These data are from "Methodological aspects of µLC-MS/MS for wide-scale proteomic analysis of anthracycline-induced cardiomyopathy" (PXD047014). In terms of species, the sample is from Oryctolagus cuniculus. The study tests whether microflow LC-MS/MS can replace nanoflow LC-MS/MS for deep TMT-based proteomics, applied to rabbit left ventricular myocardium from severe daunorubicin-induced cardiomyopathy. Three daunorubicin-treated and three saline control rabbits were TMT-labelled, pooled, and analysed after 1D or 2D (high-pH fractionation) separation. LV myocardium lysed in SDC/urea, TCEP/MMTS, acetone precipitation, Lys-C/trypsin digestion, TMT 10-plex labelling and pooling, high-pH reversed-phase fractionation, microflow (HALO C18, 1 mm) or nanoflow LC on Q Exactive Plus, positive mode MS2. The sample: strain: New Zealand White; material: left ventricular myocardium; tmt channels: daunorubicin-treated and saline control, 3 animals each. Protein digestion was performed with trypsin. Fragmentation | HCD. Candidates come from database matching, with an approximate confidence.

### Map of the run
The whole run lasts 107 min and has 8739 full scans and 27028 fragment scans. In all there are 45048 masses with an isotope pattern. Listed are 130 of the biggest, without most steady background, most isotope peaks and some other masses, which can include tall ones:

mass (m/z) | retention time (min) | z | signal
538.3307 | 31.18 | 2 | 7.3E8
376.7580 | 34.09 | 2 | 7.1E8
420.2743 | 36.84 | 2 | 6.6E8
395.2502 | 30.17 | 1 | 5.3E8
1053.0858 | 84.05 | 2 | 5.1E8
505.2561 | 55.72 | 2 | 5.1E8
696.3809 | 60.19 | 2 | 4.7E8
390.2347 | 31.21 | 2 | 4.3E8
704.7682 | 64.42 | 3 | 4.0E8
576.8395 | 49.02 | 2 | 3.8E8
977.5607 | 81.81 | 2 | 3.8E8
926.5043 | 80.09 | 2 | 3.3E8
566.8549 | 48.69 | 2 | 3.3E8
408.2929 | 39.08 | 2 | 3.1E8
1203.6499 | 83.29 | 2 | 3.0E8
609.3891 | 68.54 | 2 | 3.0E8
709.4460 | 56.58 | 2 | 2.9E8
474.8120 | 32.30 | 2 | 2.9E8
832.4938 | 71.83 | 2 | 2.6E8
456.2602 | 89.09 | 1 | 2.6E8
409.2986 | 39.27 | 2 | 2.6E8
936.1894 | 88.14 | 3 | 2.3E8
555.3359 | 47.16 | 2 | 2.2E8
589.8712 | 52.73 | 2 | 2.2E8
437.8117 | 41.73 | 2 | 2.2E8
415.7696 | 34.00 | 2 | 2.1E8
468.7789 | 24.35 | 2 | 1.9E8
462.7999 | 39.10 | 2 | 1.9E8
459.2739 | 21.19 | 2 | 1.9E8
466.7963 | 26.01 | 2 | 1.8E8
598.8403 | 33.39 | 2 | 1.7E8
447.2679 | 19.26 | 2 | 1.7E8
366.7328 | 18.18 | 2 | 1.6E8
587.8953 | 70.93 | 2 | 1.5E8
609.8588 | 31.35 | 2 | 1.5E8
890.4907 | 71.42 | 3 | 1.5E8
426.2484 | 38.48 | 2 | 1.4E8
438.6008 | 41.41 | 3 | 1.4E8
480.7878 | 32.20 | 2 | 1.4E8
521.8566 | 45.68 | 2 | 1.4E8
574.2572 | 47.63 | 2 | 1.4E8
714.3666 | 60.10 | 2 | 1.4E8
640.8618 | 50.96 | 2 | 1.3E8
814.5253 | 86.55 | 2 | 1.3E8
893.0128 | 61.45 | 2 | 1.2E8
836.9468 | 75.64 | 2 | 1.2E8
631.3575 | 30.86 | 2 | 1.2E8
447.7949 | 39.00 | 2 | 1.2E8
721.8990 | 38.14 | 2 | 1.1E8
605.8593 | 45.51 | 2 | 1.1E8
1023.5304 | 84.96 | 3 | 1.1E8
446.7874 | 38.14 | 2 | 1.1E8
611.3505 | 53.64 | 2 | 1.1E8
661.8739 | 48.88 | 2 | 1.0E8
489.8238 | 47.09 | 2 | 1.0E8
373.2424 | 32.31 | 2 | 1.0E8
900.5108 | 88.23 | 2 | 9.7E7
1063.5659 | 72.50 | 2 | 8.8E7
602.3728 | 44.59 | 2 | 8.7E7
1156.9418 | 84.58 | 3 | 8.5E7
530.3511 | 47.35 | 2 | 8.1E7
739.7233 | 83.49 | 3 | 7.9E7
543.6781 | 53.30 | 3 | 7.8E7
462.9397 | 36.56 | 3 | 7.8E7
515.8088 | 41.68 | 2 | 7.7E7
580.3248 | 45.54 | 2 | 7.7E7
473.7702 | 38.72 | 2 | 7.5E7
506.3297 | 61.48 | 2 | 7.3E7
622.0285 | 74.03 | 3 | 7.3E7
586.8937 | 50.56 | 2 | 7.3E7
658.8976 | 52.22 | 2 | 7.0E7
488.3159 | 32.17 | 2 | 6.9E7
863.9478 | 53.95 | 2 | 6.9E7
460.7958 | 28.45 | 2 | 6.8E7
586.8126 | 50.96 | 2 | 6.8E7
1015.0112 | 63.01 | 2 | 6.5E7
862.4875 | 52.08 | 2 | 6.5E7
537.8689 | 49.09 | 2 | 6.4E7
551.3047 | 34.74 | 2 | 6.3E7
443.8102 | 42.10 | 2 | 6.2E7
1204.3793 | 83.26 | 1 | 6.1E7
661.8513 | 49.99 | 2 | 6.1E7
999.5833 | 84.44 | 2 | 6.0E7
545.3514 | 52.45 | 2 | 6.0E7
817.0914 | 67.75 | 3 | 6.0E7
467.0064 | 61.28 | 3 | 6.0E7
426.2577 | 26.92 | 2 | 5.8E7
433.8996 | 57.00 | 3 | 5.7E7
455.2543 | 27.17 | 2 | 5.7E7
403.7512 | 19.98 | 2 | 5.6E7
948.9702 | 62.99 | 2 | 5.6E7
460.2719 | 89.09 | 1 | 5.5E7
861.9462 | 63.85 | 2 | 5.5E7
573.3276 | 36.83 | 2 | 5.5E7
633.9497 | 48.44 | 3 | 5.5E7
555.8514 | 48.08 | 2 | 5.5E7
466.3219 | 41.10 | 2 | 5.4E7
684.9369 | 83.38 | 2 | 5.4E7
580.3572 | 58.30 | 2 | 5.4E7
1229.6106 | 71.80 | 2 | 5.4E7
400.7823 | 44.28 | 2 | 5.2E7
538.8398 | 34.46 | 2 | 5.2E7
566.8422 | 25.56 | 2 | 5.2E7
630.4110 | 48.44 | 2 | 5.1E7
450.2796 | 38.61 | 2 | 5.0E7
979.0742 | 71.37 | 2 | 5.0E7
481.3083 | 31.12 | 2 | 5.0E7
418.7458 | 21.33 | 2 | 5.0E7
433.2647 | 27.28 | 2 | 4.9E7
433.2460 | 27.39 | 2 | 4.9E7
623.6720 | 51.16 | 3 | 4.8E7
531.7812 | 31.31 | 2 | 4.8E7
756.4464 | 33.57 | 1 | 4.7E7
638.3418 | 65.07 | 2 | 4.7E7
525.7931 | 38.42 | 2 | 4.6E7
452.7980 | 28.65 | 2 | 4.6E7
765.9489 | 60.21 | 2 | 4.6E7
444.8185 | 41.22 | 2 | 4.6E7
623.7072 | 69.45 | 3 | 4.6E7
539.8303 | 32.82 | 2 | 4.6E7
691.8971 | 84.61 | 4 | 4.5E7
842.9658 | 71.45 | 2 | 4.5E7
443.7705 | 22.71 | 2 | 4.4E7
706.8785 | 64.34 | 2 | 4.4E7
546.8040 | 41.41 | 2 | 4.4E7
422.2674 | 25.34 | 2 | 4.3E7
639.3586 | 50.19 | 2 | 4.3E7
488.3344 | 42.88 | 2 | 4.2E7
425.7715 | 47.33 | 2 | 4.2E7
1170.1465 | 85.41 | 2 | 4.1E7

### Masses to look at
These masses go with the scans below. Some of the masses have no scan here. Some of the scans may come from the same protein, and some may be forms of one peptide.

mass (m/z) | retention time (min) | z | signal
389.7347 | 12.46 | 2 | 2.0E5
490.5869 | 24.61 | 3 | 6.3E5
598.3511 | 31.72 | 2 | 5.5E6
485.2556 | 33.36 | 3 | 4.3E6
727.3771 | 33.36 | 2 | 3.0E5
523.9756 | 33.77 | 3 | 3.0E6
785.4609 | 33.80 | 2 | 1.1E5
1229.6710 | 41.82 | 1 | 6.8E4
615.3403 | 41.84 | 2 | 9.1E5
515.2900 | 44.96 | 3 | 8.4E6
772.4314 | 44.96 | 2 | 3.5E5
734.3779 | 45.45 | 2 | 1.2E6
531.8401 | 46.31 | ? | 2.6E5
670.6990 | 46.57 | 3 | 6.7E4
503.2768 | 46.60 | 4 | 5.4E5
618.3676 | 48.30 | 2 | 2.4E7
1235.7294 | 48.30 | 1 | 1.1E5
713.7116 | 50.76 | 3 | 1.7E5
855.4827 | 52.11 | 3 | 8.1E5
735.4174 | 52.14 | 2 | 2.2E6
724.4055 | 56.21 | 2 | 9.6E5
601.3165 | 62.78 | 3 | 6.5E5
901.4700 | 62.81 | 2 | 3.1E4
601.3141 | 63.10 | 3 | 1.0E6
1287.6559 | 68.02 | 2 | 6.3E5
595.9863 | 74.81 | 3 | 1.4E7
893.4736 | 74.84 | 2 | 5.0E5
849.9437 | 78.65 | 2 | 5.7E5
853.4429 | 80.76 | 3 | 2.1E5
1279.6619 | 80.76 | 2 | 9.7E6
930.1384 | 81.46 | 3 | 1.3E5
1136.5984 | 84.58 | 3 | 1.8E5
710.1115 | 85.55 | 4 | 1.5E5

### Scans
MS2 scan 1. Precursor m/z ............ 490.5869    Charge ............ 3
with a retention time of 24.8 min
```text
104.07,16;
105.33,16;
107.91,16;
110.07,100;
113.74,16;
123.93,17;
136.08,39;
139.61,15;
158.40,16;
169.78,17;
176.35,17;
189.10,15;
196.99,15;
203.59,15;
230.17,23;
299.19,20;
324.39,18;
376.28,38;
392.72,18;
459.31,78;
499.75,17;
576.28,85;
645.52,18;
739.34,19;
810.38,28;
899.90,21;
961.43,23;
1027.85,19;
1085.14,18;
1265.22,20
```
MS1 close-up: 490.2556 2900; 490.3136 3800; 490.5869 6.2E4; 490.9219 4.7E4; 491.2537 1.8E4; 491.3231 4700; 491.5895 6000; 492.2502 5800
Ion assignments:
110.07,imm H
136.08,imm Y
230.17,cleaved tag
376.28,y1
459.31,y2-CH4SO
576.28,b4
739.34,b5
810.38,b6
Top candidate: (tmt)-GSSDYAHM(ox)K(tmt) 95%

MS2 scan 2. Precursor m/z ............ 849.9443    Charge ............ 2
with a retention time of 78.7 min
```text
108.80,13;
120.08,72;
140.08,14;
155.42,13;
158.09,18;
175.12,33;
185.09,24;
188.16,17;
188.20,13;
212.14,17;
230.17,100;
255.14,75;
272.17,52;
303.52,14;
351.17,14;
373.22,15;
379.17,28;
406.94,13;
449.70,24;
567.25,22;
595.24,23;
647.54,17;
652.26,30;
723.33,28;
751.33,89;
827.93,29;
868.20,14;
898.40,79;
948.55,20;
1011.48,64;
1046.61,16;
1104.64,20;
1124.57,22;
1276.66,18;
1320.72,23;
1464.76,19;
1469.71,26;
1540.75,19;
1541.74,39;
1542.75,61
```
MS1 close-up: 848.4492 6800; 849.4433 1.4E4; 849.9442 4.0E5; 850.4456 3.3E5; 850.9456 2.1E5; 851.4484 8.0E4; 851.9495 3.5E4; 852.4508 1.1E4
Ion assignments:
120.08,imm F
158.09,y1-NH3
175.12,y1
230.17,cleaved tag
255.14,y2-NH3
272.17,y2
351.17,a1
373.22,y3
379.17,b1
567.25,a3
595.24,b3
652.26,b4
723.33,a5
751.33,b5
898.40,b6
948.55,y8
1011.48,b7
1104.64,y10
1124.57,b8
1320.72,y12
Top candidate: (tmt)-C(mmts)SEGVFLLTTTPR 99%

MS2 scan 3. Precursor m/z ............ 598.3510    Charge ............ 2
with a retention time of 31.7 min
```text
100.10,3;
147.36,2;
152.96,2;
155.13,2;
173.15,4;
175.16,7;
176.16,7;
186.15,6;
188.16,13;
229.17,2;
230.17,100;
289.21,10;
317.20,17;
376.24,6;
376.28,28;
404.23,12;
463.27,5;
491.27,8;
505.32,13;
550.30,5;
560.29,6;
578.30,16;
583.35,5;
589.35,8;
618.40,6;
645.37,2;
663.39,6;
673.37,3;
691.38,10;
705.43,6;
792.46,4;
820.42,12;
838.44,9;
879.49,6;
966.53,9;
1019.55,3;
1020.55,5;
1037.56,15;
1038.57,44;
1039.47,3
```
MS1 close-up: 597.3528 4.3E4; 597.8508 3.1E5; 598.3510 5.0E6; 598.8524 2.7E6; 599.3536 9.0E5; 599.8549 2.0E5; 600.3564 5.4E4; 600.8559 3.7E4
Ion assignments:
230.17,cleaved tag
289.21,a1
317.20,b1
376.24,a2
376.28,y1
404.23,b2
463.27,a3
491.27,b3
505.32,y2
550.30,a4
560.29,b4-H2O
578.30,b4
589.35,precursor-H2O++
618.40,y3
663.39,a5
673.37,b5-H2O
691.38,b5
705.43,y4
792.46,y5
820.42,b6
879.49,y6
Top candidate: (tmt)-SSSSLEK(tmt) 99%

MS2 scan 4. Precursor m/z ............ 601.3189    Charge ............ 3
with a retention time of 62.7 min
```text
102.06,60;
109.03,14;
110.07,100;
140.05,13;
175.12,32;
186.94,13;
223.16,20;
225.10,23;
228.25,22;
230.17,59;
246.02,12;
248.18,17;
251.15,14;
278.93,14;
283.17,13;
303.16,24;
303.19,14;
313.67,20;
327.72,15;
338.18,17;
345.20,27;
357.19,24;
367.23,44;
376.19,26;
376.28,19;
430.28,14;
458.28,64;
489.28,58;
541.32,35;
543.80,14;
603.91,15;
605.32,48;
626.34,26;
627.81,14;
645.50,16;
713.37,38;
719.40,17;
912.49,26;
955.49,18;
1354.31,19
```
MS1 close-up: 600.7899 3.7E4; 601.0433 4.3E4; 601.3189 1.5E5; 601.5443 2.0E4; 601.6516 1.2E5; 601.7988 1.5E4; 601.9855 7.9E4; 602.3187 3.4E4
Ion assignments:
102.06,imm E
110.07,imm H
175.12,y1
223.16,internal HL-CO
225.10,internal SH
230.17,cleaved tag
251.15,internal HL
313.67,y5++
338.18,internal LSH
345.20,b1
357.19,y6++
376.19,y3
430.28,a2
458.28,b2
489.28,y4
541.32,b3-CH4SO
605.32,b3
626.34,y5
713.37,y6
912.49,b6-CH4SO
955.49,y8
Top candidate: (tmt)-DIM(ox)LEELSHLSNR 99%

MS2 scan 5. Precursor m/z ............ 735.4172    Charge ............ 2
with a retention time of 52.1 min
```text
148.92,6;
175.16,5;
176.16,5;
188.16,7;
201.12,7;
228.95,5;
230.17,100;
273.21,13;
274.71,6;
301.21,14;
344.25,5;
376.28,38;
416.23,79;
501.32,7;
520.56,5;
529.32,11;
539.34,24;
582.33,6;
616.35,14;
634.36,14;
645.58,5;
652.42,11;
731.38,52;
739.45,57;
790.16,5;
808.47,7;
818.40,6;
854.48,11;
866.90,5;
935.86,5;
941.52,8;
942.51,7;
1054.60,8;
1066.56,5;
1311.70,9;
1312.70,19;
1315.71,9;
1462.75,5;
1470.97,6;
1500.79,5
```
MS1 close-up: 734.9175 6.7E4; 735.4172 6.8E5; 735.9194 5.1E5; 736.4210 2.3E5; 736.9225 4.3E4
Ion assignments:
201.12,internal LS
230.17,cleaved tag
273.21,a1
301.21,b1
376.28,y1
416.23,b2
501.32,a3
529.32,b3
539.34,y2
616.35,b4
652.42,y3
731.38,b5
739.45,y4
818.40,b6
854.48,y5
941.52,y6
1054.60,y7
Top candidate: (tmt)-ADLSN(deam)SLYK(tmt) 99%

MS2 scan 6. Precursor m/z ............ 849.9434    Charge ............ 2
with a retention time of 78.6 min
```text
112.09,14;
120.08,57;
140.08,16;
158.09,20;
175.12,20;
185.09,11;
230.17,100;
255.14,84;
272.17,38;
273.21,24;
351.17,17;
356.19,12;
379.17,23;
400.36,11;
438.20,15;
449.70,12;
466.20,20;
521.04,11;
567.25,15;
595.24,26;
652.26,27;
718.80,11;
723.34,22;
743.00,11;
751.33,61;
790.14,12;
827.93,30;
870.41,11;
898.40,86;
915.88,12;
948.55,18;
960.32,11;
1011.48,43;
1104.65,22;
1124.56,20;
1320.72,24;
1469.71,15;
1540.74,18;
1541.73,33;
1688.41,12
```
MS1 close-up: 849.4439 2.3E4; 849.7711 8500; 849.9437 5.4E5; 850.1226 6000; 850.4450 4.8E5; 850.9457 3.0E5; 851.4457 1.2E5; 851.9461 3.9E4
The same precursor as scan 2 and at about the same time. Recurring here: that scan's b6, b7, b8, y1, y2, y8, y10 and y12.
Ion assignments:
112.09,imm R-NH3
120.08,imm F
158.09,y1-NH3
175.12,y1
230.17,cleaved tag
255.14,y2-NH3
272.17,y2
351.17,a1
356.19,y3-NH3
379.17,b1
438.20,a2
466.20,b2
567.25,a3
595.24,b3
652.26,b4
723.34,a5
751.33,b5
870.41,a6
898.40,b6
948.55,y8
1011.48,b7
1104.65,y10
1124.56,b8
1320.72,y12
Top candidate: (tmt)-C(mmts)SEGVFLLTTTPR 99%

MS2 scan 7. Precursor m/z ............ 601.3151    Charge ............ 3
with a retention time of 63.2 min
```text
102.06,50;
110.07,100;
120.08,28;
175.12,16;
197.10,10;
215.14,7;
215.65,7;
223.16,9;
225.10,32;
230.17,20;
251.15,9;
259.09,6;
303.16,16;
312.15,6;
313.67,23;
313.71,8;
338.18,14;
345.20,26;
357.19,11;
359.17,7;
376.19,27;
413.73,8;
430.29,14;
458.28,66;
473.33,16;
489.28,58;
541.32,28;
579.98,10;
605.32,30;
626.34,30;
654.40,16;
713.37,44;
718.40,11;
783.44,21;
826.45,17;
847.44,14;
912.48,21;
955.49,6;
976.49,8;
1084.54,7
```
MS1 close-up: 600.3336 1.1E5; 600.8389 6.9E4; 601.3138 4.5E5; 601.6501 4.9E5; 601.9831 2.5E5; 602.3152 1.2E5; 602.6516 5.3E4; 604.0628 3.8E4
The same precursor as scan 4 and at about the same time. Recurring here: that scan's y1, y3, y4, y5, y5++, y6, y6++ and y8.
Ion assignments:
102.06,imm E
110.07,imm H
175.12,y1
197.10,internal SH-CO
223.16,internal HL-CO
225.10,internal SH
230.17,cleaved tag
251.15,internal HL
259.09,internal EE
313.67,y5++
338.18,internal LSH
345.20,b1
357.19,y6++
359.17,y3-NH3
376.19,y3
413.73,y7++
430.29,a2
458.28,b2
489.28,y4
541.32,b3-CH4SO
579.98,precursor-CH4SO+++
605.32,b3
626.34,y5
654.40,b4-CH4SO
713.37,y6
718.40,b4
783.44,b5-CH4SO
826.45,y7
847.44,b5
912.48,b6-CH4SO
955.49,y8
976.49,b6
1084.54,y9
Top candidate: (tmt)-DIM(ox)LEELSHLSNR 99%

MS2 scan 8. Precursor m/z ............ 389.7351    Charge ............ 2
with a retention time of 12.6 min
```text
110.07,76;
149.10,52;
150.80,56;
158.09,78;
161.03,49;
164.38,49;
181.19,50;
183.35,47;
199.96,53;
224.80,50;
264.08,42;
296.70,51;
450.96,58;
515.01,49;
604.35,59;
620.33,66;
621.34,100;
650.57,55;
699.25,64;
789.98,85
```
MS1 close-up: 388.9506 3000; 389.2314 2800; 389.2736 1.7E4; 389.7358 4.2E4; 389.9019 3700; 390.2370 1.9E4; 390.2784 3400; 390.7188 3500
Ion assignments: no ion series assigned
Top candidate: no reliable match

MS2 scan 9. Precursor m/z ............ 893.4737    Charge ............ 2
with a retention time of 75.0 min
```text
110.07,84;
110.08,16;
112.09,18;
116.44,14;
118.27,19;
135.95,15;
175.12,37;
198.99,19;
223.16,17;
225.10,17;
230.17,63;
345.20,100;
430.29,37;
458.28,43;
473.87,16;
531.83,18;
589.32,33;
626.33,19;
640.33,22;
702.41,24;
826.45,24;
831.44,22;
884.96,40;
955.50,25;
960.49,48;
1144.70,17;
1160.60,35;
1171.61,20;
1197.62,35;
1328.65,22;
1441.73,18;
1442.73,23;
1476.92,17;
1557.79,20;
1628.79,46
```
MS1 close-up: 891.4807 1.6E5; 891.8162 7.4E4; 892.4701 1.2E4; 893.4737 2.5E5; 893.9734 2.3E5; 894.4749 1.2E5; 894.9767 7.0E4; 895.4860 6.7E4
Compared with scan 7, the neutral mass is about 15.99 Da lighter. Shared peaks include scan 7's b1, b2, y1, y5, y7 and y8. Moved by the same mass: scan 7's b3 to 589.32, b4 to 702.41, b5 to 831.44, b6 to 960.49.
Ion assignments:
110.07,imm H
112.09,imm R-NH3
175.12,y1
225.10,internal SH
230.17,cleaved tag
345.20,b1
430.29,a2
458.28,b2
589.32,b3
626.33,y5
640.33,b9-H2O++
702.41,b4
826.45,y7
831.44,b5
884.96,precursor-NH3++
955.50,y8
960.49,b6
1160.60,b8
1197.62,y10
1328.65,y11
1441.73,y12
1442.73,y12 isotope
Top candidate: (tmt)-DIMLEELSHLSNR 99%

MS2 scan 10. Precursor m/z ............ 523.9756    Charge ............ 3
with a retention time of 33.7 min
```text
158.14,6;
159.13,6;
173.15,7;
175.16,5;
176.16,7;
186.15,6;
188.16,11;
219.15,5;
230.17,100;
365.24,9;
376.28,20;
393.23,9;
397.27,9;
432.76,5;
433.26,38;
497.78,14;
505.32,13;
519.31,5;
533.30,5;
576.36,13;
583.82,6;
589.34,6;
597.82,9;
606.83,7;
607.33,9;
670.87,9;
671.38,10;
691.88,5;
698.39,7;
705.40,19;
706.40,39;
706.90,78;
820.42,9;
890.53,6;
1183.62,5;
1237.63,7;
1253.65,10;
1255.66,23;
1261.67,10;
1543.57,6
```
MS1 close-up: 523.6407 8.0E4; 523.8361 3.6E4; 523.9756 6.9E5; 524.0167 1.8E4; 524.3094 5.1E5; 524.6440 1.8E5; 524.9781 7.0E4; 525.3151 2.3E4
Ion assignments:
230.17,cleaved tag
365.24,a1
376.28,y1
393.23,b1
433.26,b3++
497.78,b4++
505.32,y2
533.30,b5++
576.36,y3
589.34,y6++
597.82,b6++
705.40,y4
820.42,y5
Top candidate: (tmt)-YK(tmt)DEAEK(tmt) 99%

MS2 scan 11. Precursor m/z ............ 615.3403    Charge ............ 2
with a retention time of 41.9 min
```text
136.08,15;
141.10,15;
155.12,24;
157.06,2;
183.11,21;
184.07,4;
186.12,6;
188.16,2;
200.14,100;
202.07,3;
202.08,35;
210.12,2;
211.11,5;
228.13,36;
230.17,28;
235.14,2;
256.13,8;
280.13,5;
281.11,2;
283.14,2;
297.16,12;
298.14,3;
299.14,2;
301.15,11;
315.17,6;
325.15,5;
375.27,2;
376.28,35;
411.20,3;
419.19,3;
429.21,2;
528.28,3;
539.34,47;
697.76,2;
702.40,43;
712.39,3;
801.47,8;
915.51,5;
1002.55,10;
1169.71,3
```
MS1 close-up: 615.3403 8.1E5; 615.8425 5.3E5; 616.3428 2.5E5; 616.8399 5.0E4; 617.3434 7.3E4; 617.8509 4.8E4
Ion assignments:
136.08,imm Y
184.07,internal SN-H2O
200.14,a2
202.08,internal SN
210.12,b2-H2O
211.11,b2-NH3
228.13,b2
230.17,cleaved tag
283.14,internal SNV-H2O
297.16,b3-H2O
298.14,b3-NH3
301.15,internal SNV
315.17,b3
376.28,y1
411.20,b4-H2O
429.21,b4
528.28,b5
539.34,y2
702.40,y3
801.47,y4
915.51,y5
1002.55,y6
Top candidate: NISNVYYK(tmt) 99%

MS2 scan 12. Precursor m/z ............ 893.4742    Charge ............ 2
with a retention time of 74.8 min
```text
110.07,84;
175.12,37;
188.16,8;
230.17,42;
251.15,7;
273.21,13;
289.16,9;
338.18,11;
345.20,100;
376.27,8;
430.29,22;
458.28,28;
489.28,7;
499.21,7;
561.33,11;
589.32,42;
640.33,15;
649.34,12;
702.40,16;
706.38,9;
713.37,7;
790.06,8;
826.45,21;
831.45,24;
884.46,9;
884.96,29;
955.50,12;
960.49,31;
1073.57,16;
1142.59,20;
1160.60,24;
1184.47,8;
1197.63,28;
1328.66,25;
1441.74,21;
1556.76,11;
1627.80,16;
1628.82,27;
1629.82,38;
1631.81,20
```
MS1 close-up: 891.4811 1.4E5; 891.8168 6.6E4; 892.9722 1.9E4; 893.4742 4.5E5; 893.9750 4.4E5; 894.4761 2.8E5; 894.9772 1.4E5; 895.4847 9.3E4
Same precursor as scan 9 and at about the same time. Shared peaks include scan 9's b6, b8, y1, y7, y8, y10, y11 and y12.
Ion assignments:
110.07,imm H
175.12,y1
230.17,cleaved tag
251.15,internal HL
289.16,y2
338.18,internal LSH
345.20,b1
430.29,a2
458.28,b2
489.28,y4
561.33,a3
589.32,b3
640.33,b9-H2O++
649.34,b9++
702.40,b4
713.37,y6
826.45,y7
831.45,b5
884.46,precursor-H2O++
884.96,precursor-NH3++
955.50,y8
960.49,b6
1073.57,b7
1142.59,b8-H2O
1160.60,b8
1197.63,y10
1328.66,y11
1441.74,y12
Top candidate: (tmt)-DIMLEELSHLSNR 99%

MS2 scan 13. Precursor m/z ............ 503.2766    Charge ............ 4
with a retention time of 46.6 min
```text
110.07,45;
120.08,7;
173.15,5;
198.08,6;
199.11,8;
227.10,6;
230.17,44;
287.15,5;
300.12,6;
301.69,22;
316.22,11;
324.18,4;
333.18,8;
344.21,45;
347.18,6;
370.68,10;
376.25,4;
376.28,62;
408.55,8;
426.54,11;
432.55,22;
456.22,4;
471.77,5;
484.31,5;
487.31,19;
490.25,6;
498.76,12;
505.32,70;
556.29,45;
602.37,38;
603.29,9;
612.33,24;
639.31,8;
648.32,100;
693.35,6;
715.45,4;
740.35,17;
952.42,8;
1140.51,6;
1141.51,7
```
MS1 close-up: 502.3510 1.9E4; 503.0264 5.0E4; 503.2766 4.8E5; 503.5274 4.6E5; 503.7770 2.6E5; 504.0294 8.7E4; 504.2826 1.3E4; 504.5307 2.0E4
Ion assignments:
110.07,imm H
120.08,imm F
199.11,internal PE-CO
227.10,internal PE
230.17,cleaved tag
300.12,internal PSD
301.69,y3++
316.22,a1
344.21,b1
347.18,b4++
376.28,y1
432.55,b9+++
456.22,internal RPSD
487.31,y2-H2O
490.25,b6-NH3++
498.76,b6++
505.32,y2
556.29,b3
602.37,y3
639.31,b9-H2O++
648.32,b9++
693.35,b4
715.45,y4
Top candidate: (tmt)-NPDHFRPSDLPEK(tmt) 99%

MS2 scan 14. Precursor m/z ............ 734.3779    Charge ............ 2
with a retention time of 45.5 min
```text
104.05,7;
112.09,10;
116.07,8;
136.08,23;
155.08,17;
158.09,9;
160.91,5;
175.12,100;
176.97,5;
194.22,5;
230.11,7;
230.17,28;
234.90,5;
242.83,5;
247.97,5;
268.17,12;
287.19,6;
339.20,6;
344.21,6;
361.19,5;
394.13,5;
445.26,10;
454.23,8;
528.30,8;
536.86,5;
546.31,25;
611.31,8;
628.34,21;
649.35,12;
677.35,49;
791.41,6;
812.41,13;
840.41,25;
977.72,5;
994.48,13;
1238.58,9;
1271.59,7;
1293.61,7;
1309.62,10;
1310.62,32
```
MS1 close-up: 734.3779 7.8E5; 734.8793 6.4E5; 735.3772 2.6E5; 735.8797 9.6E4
Ion assignments:
104.05,imm M
112.09,imm R-NH3
136.08,imm Y
155.08,internal PG
158.09,y1-NH3
175.12,y1
230.17,cleaved tag
268.17,internal PGI
287.19,b1
339.20,internal PGIA
344.21,b2
361.19,y3
445.26,b3
454.23,internal PGIAD
528.30,b4-H2O
546.31,b4
611.31,y6-NH3
628.34,y6
649.35,a5
677.35,b5
791.41,y7
812.41,a6
840.41,b6
994.48,b8
Top candidate: (tmt)-GGTTMYPGIADR 99%

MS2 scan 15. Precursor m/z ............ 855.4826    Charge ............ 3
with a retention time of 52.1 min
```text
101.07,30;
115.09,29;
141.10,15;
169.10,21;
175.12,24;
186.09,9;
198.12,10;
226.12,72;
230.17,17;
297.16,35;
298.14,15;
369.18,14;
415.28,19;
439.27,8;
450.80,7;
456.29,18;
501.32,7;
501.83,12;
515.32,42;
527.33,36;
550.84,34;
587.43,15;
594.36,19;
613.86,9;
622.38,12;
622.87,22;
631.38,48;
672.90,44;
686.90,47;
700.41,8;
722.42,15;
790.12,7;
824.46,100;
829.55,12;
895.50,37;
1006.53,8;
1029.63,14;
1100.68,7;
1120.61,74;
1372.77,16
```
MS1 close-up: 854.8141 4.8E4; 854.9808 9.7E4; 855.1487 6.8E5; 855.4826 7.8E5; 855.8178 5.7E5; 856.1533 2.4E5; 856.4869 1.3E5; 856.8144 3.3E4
Ion assignments:
101.07,imm Q
141.10,internal AP-CO
169.10,internal AP
175.12,y1
186.09,internal GQ
198.12,internal PQ-CO
226.12,internal PQ
230.17,cleaved tag
297.16,internal QAP
298.14,internal PAE
369.18,internal APAE
415.28,b3++
439.27,y4-NH3
450.80,b4++
456.29,y4
515.32,b5++
527.33,y5
550.84,b6++
587.43,b1
594.36,b7++
613.86,b8-H2O++
622.87,b8++
686.90,b9++
722.42,b10++
824.46,y8
829.55,b3
895.50,y9
1006.53,y10-NH3
1029.63,b5
1100.68,b6
1120.61,y11
1372.77,b9
Top candidate: (tmt)-K(tmt)LEAEASGQAPQAPAEAPLAR with an M+1 precursor 99%

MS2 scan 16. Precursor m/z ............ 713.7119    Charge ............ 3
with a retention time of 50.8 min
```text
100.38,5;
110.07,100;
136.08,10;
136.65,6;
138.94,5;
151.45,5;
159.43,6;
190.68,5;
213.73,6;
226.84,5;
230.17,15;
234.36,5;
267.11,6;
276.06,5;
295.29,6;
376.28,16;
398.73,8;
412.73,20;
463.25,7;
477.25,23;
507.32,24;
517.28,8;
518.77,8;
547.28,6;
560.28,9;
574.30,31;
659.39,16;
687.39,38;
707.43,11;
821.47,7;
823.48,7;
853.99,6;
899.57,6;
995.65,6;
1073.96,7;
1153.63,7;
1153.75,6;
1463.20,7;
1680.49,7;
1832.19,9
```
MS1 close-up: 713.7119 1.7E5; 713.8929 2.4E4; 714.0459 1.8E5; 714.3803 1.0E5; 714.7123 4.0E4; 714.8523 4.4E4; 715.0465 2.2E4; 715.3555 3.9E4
Ion assignments:
110.07,imm H
136.08,imm Y
230.17,cleaved tag
267.11,internal HE
376.28,y1
412.73,b6++
477.25,b7++
507.32,y2
517.28,b3
518.77,b8-H2O++
574.30,b4
659.39,a5
687.39,b5
707.43,y4
821.47,y5
Top candidate: (tmt)-ESAGIHETTYNSIMK(tmt) 99%

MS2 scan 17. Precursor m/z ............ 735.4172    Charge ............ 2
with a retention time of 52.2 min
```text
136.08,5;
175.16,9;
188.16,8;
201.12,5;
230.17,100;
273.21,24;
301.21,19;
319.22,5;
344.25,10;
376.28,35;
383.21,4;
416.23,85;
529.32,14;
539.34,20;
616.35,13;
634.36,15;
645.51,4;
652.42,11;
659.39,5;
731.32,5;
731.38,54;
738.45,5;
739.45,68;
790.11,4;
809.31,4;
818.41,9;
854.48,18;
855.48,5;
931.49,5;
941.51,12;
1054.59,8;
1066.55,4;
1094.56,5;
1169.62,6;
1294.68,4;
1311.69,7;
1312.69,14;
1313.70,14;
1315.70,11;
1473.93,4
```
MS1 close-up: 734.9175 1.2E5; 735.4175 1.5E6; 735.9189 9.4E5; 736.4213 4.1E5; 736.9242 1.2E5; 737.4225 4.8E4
The same precursor as scan 5 and at about the same time. Shared peaks include that scan's b6, y1, y2, y3, y4, y5, y6 and y7.
Ion assignments:
136.08,imm Y
201.12,internal LS
230.17,cleaved tag
273.21,a1
301.21,b1
376.28,y1
416.23,b2
529.32,b3
539.34,y2
616.35,b4
652.42,y3
731.38,b5
739.45,y4
818.41,b6
854.48,y5
931.49,b7
941.51,y6
1054.59,y7
1066.55,a8
1094.56,b8
1169.62,y8
Top candidate: (tmt)-ADLSN(deam)SLYK(tmt) 99%

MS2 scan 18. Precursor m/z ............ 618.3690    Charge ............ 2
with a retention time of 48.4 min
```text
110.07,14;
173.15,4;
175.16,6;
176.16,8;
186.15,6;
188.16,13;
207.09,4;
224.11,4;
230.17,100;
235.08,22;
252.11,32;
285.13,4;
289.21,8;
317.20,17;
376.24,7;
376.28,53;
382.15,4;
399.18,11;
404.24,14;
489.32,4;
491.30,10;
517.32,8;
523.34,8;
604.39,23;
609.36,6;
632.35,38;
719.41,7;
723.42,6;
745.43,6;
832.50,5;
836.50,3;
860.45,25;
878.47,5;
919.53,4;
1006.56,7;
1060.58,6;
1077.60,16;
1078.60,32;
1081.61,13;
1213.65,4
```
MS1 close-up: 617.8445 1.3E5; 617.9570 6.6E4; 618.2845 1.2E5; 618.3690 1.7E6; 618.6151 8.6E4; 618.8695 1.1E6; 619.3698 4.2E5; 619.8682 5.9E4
Ion assignments:
230.17,cleaved tag
289.21,a1
317.20,b1
376.24,a2
376.28,y1
404.24,b2
489.32,a3
491.30,y2
517.32,b3
604.39,y3
609.36,precursor-H2O++
632.35,b4
719.41,y4
745.43,b5
832.50,y5
860.45,b6
919.53,y6
Top candidate: (tmt)-SSLDLDK(tmt) 99%

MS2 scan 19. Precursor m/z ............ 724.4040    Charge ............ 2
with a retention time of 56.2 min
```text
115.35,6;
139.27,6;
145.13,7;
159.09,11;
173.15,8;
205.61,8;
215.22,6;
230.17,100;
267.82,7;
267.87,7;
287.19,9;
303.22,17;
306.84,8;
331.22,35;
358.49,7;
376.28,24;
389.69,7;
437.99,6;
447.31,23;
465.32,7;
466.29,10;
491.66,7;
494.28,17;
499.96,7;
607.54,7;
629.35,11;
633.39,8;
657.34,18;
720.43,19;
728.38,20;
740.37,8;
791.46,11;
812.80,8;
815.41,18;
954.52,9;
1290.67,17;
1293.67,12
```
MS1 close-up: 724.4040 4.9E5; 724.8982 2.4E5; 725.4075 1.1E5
Ion assignments:
159.09,imm W
230.17,cleaved tag
303.22,a1
331.22,b1
376.28,y1
447.31,y2
466.29,a2
494.28,b2
629.35,a3
633.39,y3
657.34,b3
720.43,y4
728.38,b4
791.46,y5
815.41,b5
954.52,y6
Top candidate: (tmt)-TYYASWAK(tmt) 99%

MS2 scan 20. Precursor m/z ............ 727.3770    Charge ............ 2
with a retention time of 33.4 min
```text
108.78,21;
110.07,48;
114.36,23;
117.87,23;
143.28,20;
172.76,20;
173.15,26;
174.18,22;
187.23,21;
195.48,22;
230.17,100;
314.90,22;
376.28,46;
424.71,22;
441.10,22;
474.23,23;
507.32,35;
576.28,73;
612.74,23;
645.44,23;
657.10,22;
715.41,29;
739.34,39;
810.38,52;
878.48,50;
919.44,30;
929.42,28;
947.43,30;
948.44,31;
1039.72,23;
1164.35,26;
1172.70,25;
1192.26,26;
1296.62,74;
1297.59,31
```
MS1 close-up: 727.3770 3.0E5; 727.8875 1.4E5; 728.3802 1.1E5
Relative to scan 1, this peptide measures about 16.00 Da lighter. Recurring here: scan 1's b4, b5, b6 and y1.
Ion assignments:
110.07,imm H
230.17,cleaved tag
376.28,y1
474.23,b7++
507.32,y2
576.28,b4
715.41,y4
739.34,b5
810.38,b6
878.48,y5
919.44,a7
929.42,b7-H2O
947.43,b7
948.44,b7 isotope
Top candidate: (tmt)-GSSDYAHMK(tmt) 99%

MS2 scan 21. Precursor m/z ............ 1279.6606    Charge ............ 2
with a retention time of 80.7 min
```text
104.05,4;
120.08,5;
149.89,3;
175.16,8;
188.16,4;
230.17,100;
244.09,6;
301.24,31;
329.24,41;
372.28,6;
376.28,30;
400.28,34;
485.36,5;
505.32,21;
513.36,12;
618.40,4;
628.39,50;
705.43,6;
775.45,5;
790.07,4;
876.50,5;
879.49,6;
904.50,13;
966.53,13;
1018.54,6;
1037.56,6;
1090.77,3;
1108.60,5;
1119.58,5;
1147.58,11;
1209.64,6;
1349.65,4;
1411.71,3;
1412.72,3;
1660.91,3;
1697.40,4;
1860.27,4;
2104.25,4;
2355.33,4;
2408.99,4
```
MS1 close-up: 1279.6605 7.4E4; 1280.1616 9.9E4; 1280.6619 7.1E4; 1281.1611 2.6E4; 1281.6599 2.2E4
Against scan 3, the neutral mass is about 1362.62 Da heavier. The peaks in common include scan 3's y1, y2, y3, y4 and y6.
Ion assignments:
104.05,imm M
120.08,imm F
230.17,cleaved tag
244.09,internal EN
301.24,a1
329.24,b1
372.28,a2
376.28,y1
400.28,b2
485.36,a3
505.32,y2
513.36,b3
618.40,y3
628.39,b4
705.43,y4
775.45,b5
876.50,a6
879.49,y6
904.50,b6
966.53,y7
1018.54,b7
1037.56,y8
1108.60,y9
1119.58,a8
1147.58,b8
1209.64,y10
1349.65,b10
Top candidate: (tmt)-VALDFENEMATAASSSSLEK(tmt) 99%

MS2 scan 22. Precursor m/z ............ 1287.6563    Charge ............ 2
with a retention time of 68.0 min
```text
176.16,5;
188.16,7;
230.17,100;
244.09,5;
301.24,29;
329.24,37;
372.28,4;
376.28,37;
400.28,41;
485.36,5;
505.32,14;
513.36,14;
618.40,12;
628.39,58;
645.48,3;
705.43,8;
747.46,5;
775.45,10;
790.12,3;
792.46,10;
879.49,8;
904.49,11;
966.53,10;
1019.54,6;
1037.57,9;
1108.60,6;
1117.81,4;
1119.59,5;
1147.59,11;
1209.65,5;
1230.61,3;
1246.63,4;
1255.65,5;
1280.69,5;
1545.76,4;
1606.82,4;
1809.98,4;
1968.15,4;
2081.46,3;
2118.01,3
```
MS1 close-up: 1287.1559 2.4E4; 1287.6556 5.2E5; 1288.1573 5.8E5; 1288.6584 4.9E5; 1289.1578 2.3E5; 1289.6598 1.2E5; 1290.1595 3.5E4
Relative to scan 21, this peptide measures about 15.99 Da heavier. Recurring here: that scan's y2, y3, y4, y6, y7, y8, y9 and y10.
Ion assignments:
230.17,cleaved tag
244.09,internal EN
301.24,a1
329.24,b1
372.28,a2
376.28,y1
400.28,b2
485.36,a3
505.32,y2
513.36,b3
618.40,y3
628.39,b4
705.43,y4
747.46,a5
775.45,b5
792.46,y5
879.49,y6
904.49,b6
966.53,y7
1037.57,y8
1108.60,y9
1119.59,a8
1147.59,b8
1209.65,y10
1255.65,precursor-CH4SO++
1280.69,y11
1606.82,y14-CH4SO
Top candidate: (tmt)-VALDFENEM(ox)ATAASSSSLEK(tmt) 99%

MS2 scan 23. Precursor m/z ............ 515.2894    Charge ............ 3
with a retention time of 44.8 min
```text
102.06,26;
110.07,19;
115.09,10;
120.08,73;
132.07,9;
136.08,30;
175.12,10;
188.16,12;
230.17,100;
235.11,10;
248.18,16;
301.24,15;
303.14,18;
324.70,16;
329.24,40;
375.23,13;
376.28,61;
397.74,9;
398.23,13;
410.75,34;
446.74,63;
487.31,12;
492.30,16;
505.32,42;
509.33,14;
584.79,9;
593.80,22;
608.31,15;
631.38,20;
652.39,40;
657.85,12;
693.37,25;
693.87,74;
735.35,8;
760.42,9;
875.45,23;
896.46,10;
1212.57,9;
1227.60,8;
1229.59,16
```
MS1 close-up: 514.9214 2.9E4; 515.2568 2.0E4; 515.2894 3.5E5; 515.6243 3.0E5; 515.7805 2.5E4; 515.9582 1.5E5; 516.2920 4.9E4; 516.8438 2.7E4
Ion assignments:
102.06,imm E
120.08,imm F
136.08,imm Y
230.17,cleaved tag
301.24,a1
324.70,b3++
329.24,b1
376.28,y1
446.74,b5++
487.31,y2-H2O
492.30,b2
505.32,y2
584.79,b7++
608.31,y7++
631.38,b3-NH3
652.39,y3
760.42,b4-NH3
875.45,b5-NH3
896.46,y5
Top candidate: (tmt)-VYREDFEK(tmt) 99%

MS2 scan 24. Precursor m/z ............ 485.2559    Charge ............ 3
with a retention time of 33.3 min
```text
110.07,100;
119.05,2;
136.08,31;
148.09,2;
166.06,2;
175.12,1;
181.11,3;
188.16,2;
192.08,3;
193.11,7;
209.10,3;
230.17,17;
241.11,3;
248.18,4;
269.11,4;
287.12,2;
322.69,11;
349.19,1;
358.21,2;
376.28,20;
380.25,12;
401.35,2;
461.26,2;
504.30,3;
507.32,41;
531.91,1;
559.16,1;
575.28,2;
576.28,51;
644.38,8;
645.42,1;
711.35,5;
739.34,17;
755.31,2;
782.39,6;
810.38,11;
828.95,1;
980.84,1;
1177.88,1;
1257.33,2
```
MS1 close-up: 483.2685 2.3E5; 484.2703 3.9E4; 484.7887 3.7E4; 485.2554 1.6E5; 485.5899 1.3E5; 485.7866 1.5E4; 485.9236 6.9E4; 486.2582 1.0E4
Same neutral mass as scan 20, in a different charge state and at about the same time. The peaks in common include that scan's b4, b5, b6, y1 and y2.
Ion assignments:
110.07,imm H
136.08,imm Y
181.11,internal AH-CO
209.10,internal AH
230.17,cleaved tag
241.11,internal HM-CO
269.11,internal HM
322.69,y3++
358.21,y4++
376.28,y1
461.26,b3
507.32,y2
575.28,y8-H2O++
576.28,b4
644.38,y3
711.35,a5
739.34,b5
782.39,a6
810.38,b6
Top candidate: (tmt)-GSSDYAHMK(tmt) 99%

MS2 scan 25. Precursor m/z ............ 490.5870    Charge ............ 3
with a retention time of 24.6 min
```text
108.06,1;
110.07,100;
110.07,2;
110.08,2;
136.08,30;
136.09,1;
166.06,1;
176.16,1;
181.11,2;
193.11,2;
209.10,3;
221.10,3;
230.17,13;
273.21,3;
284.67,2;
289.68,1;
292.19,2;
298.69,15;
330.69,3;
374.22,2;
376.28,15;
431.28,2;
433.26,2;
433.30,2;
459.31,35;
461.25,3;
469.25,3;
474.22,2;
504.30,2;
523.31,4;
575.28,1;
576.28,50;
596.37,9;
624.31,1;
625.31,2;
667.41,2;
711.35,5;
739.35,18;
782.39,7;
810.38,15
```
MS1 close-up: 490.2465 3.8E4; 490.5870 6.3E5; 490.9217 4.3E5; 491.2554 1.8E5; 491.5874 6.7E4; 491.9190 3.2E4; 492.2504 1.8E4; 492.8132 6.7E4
Same precursor as scan 1 and at about the same time. The peaks in common include scan 1's b4, b5, b6 and y1.
Ion assignments:
110.07,imm H
136.08,imm Y
181.11,internal AH-CO
209.10,internal AH
230.17,cleaved tag
298.69,y3-CH4SO++
330.69,y3++
374.22,b2
376.28,y1
433.26,a3
459.31,y2-CH4SO
461.25,b3
469.25,precursor-CH4SO+++
474.22,b7++
523.31,y2
576.28,b4
596.37,y3-CH4SO
667.41,y4-CH4SO
711.35,a5
739.35,b5
782.39,a6
810.38,b6
Top candidate: (tmt)-GSSDYAHM(ox)K(tmt) 99%

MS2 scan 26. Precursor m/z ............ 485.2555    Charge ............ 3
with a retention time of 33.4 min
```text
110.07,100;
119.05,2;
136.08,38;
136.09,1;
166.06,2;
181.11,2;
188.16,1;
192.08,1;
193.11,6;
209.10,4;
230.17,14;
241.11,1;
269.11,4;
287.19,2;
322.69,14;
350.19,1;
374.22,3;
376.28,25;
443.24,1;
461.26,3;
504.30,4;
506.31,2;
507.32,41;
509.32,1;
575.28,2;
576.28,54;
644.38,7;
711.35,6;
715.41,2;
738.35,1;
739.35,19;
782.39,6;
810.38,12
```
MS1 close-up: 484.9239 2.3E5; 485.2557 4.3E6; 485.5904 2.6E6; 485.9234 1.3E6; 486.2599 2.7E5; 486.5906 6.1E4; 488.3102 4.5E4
Same precursor as scan 24 and at about the same time. Recurring here: scan 24's b3, b4, b5, b6, y1, y2, y3 and y3++.
Ion assignments:
110.07,imm H
136.08,imm Y
181.11,internal AH-CO
209.10,internal AH
230.17,cleaved tag
241.11,internal HM-CO
269.11,internal HM
287.19,b1
322.69,y3++
374.22,b2
376.28,y1
443.24,b3-H2O
461.26,b3
507.32,y2
575.28,y8-H2O++
576.28,b4
644.38,y3
711.35,a5
715.41,y4
739.35,b5
782.39,a6
810.38,b6
Top candidate: (tmt)-GSSDYAHMK(tmt) 99%

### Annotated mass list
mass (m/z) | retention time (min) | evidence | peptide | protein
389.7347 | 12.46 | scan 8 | not assigned | -
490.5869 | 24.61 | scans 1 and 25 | (tmt)-GSSDYAHM(ox)K(tmt) | NEBL
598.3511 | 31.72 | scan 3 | (tmt)-SSSSLEK(tmt) | ACTA1 (or a close relative)
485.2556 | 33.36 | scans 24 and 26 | (tmt)-GSSDYAHMK(tmt) | NEBL
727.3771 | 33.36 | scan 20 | (tmt)-GSSDYAHMK(tmt) | NEBL
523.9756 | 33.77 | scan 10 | (tmt)-YK(tmt)DEAEK(tmt) | NEBL
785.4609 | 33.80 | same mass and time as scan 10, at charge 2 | (tmt)-YK(tmt)DEAEK(tmt) | NEBL
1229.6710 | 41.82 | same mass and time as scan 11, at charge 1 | NISNVYYK(tmt) | NEBL
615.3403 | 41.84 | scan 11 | NISNVYYK(tmt) | NEBL
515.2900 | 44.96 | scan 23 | (tmt)-VYREDFEK(tmt) | NEBL
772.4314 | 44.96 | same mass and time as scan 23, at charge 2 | (tmt)-VYREDFEK(tmt) | NEBL
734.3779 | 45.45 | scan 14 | (tmt)-GGTTMYPGIADR | ACTA1 (or a close relative)
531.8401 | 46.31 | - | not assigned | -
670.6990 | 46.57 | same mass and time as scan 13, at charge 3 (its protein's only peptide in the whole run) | (tmt)-NPDHFRPSDLPEK(tmt) | SAA4 (rests on one peptide)
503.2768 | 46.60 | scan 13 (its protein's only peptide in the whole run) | (tmt)-NPDHFRPSDLPEK(tmt) | SAA4 (rests on one peptide)
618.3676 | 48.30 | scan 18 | (tmt)-SSLDLDK(tmt) | NEBL
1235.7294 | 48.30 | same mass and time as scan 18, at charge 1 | (tmt)-SSLDLDK(tmt) | NEBL
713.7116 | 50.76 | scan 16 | (tmt)-ESAGIHETTYNSIMK(tmt) | ACTA1 (or a close relative)
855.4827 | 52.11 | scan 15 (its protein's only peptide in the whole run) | (tmt)-K(tmt)LEAEASGQAPQAPAEAPLAR with an M+1 precursor | TXLNB (rests on one peptide)
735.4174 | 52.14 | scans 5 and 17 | (tmt)-ADLSN(deam)SLYK(tmt) | NEBL
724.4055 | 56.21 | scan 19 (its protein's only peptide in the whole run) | (tmt)-TYYASWAK(tmt) | IgG heavy chain VDJ region (A0A0C6FQU5) (rests on one peptide)
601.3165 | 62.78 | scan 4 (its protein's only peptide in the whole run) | (tmt)-DIM(ox)LEELSHLSNR | MYOZ2 (rests on one peptide)
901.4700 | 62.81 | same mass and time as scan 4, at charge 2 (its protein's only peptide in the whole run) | (tmt)-DIM(ox)LEELSHLSNR | MYOZ2 (rests on one peptide)
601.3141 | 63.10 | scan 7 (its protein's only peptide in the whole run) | (tmt)-DIM(ox)LEELSHLSNR | MYOZ2 (rests on one peptide)
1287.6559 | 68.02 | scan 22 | (tmt)-VALDFENEM(ox)ATAASSSSLEK(tmt) | ACTA1 (or a close relative)
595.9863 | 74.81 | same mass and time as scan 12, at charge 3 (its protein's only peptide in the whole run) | (tmt)-DIMLEELSHLSNR | MYOZ2 (rests on one peptide)
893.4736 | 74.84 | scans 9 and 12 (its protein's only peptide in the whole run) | (tmt)-DIMLEELSHLSNR | MYOZ2 (rests on one peptide)
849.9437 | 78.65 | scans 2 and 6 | (tmt)-C(mmts)SEGVFLLTTTPR | SFPQ
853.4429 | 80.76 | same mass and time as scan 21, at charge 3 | (tmt)-VALDFENEMATAASSSSLEK(tmt) | ACTA1 (or a close relative)
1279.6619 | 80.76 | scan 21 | (tmt)-VALDFENEMATAASSSSLEK(tmt) | ACTA1 (or a close relative)
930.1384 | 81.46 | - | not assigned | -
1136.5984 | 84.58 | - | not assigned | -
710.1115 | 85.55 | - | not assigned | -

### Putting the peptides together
- Scans 1, 5, 10, 11, 17, 18, 20, 23, 24, 25 and 26: 6 peptides of Nebulette (NEBL, A0A5F9DFW8). These scans cover residues 95-103, 135-143, 374-381, 387-393, 560-566 and 713-720 of its 1014 residues.
- Scans 3, 14, 16, 21 and 22: 4 peptides of Actin, alpha skeletal muscle (ACTA1, P68135). These scans cover residues 221-240, 272-286 and 303-314 of its 377 residues. Each could also come from a close relative.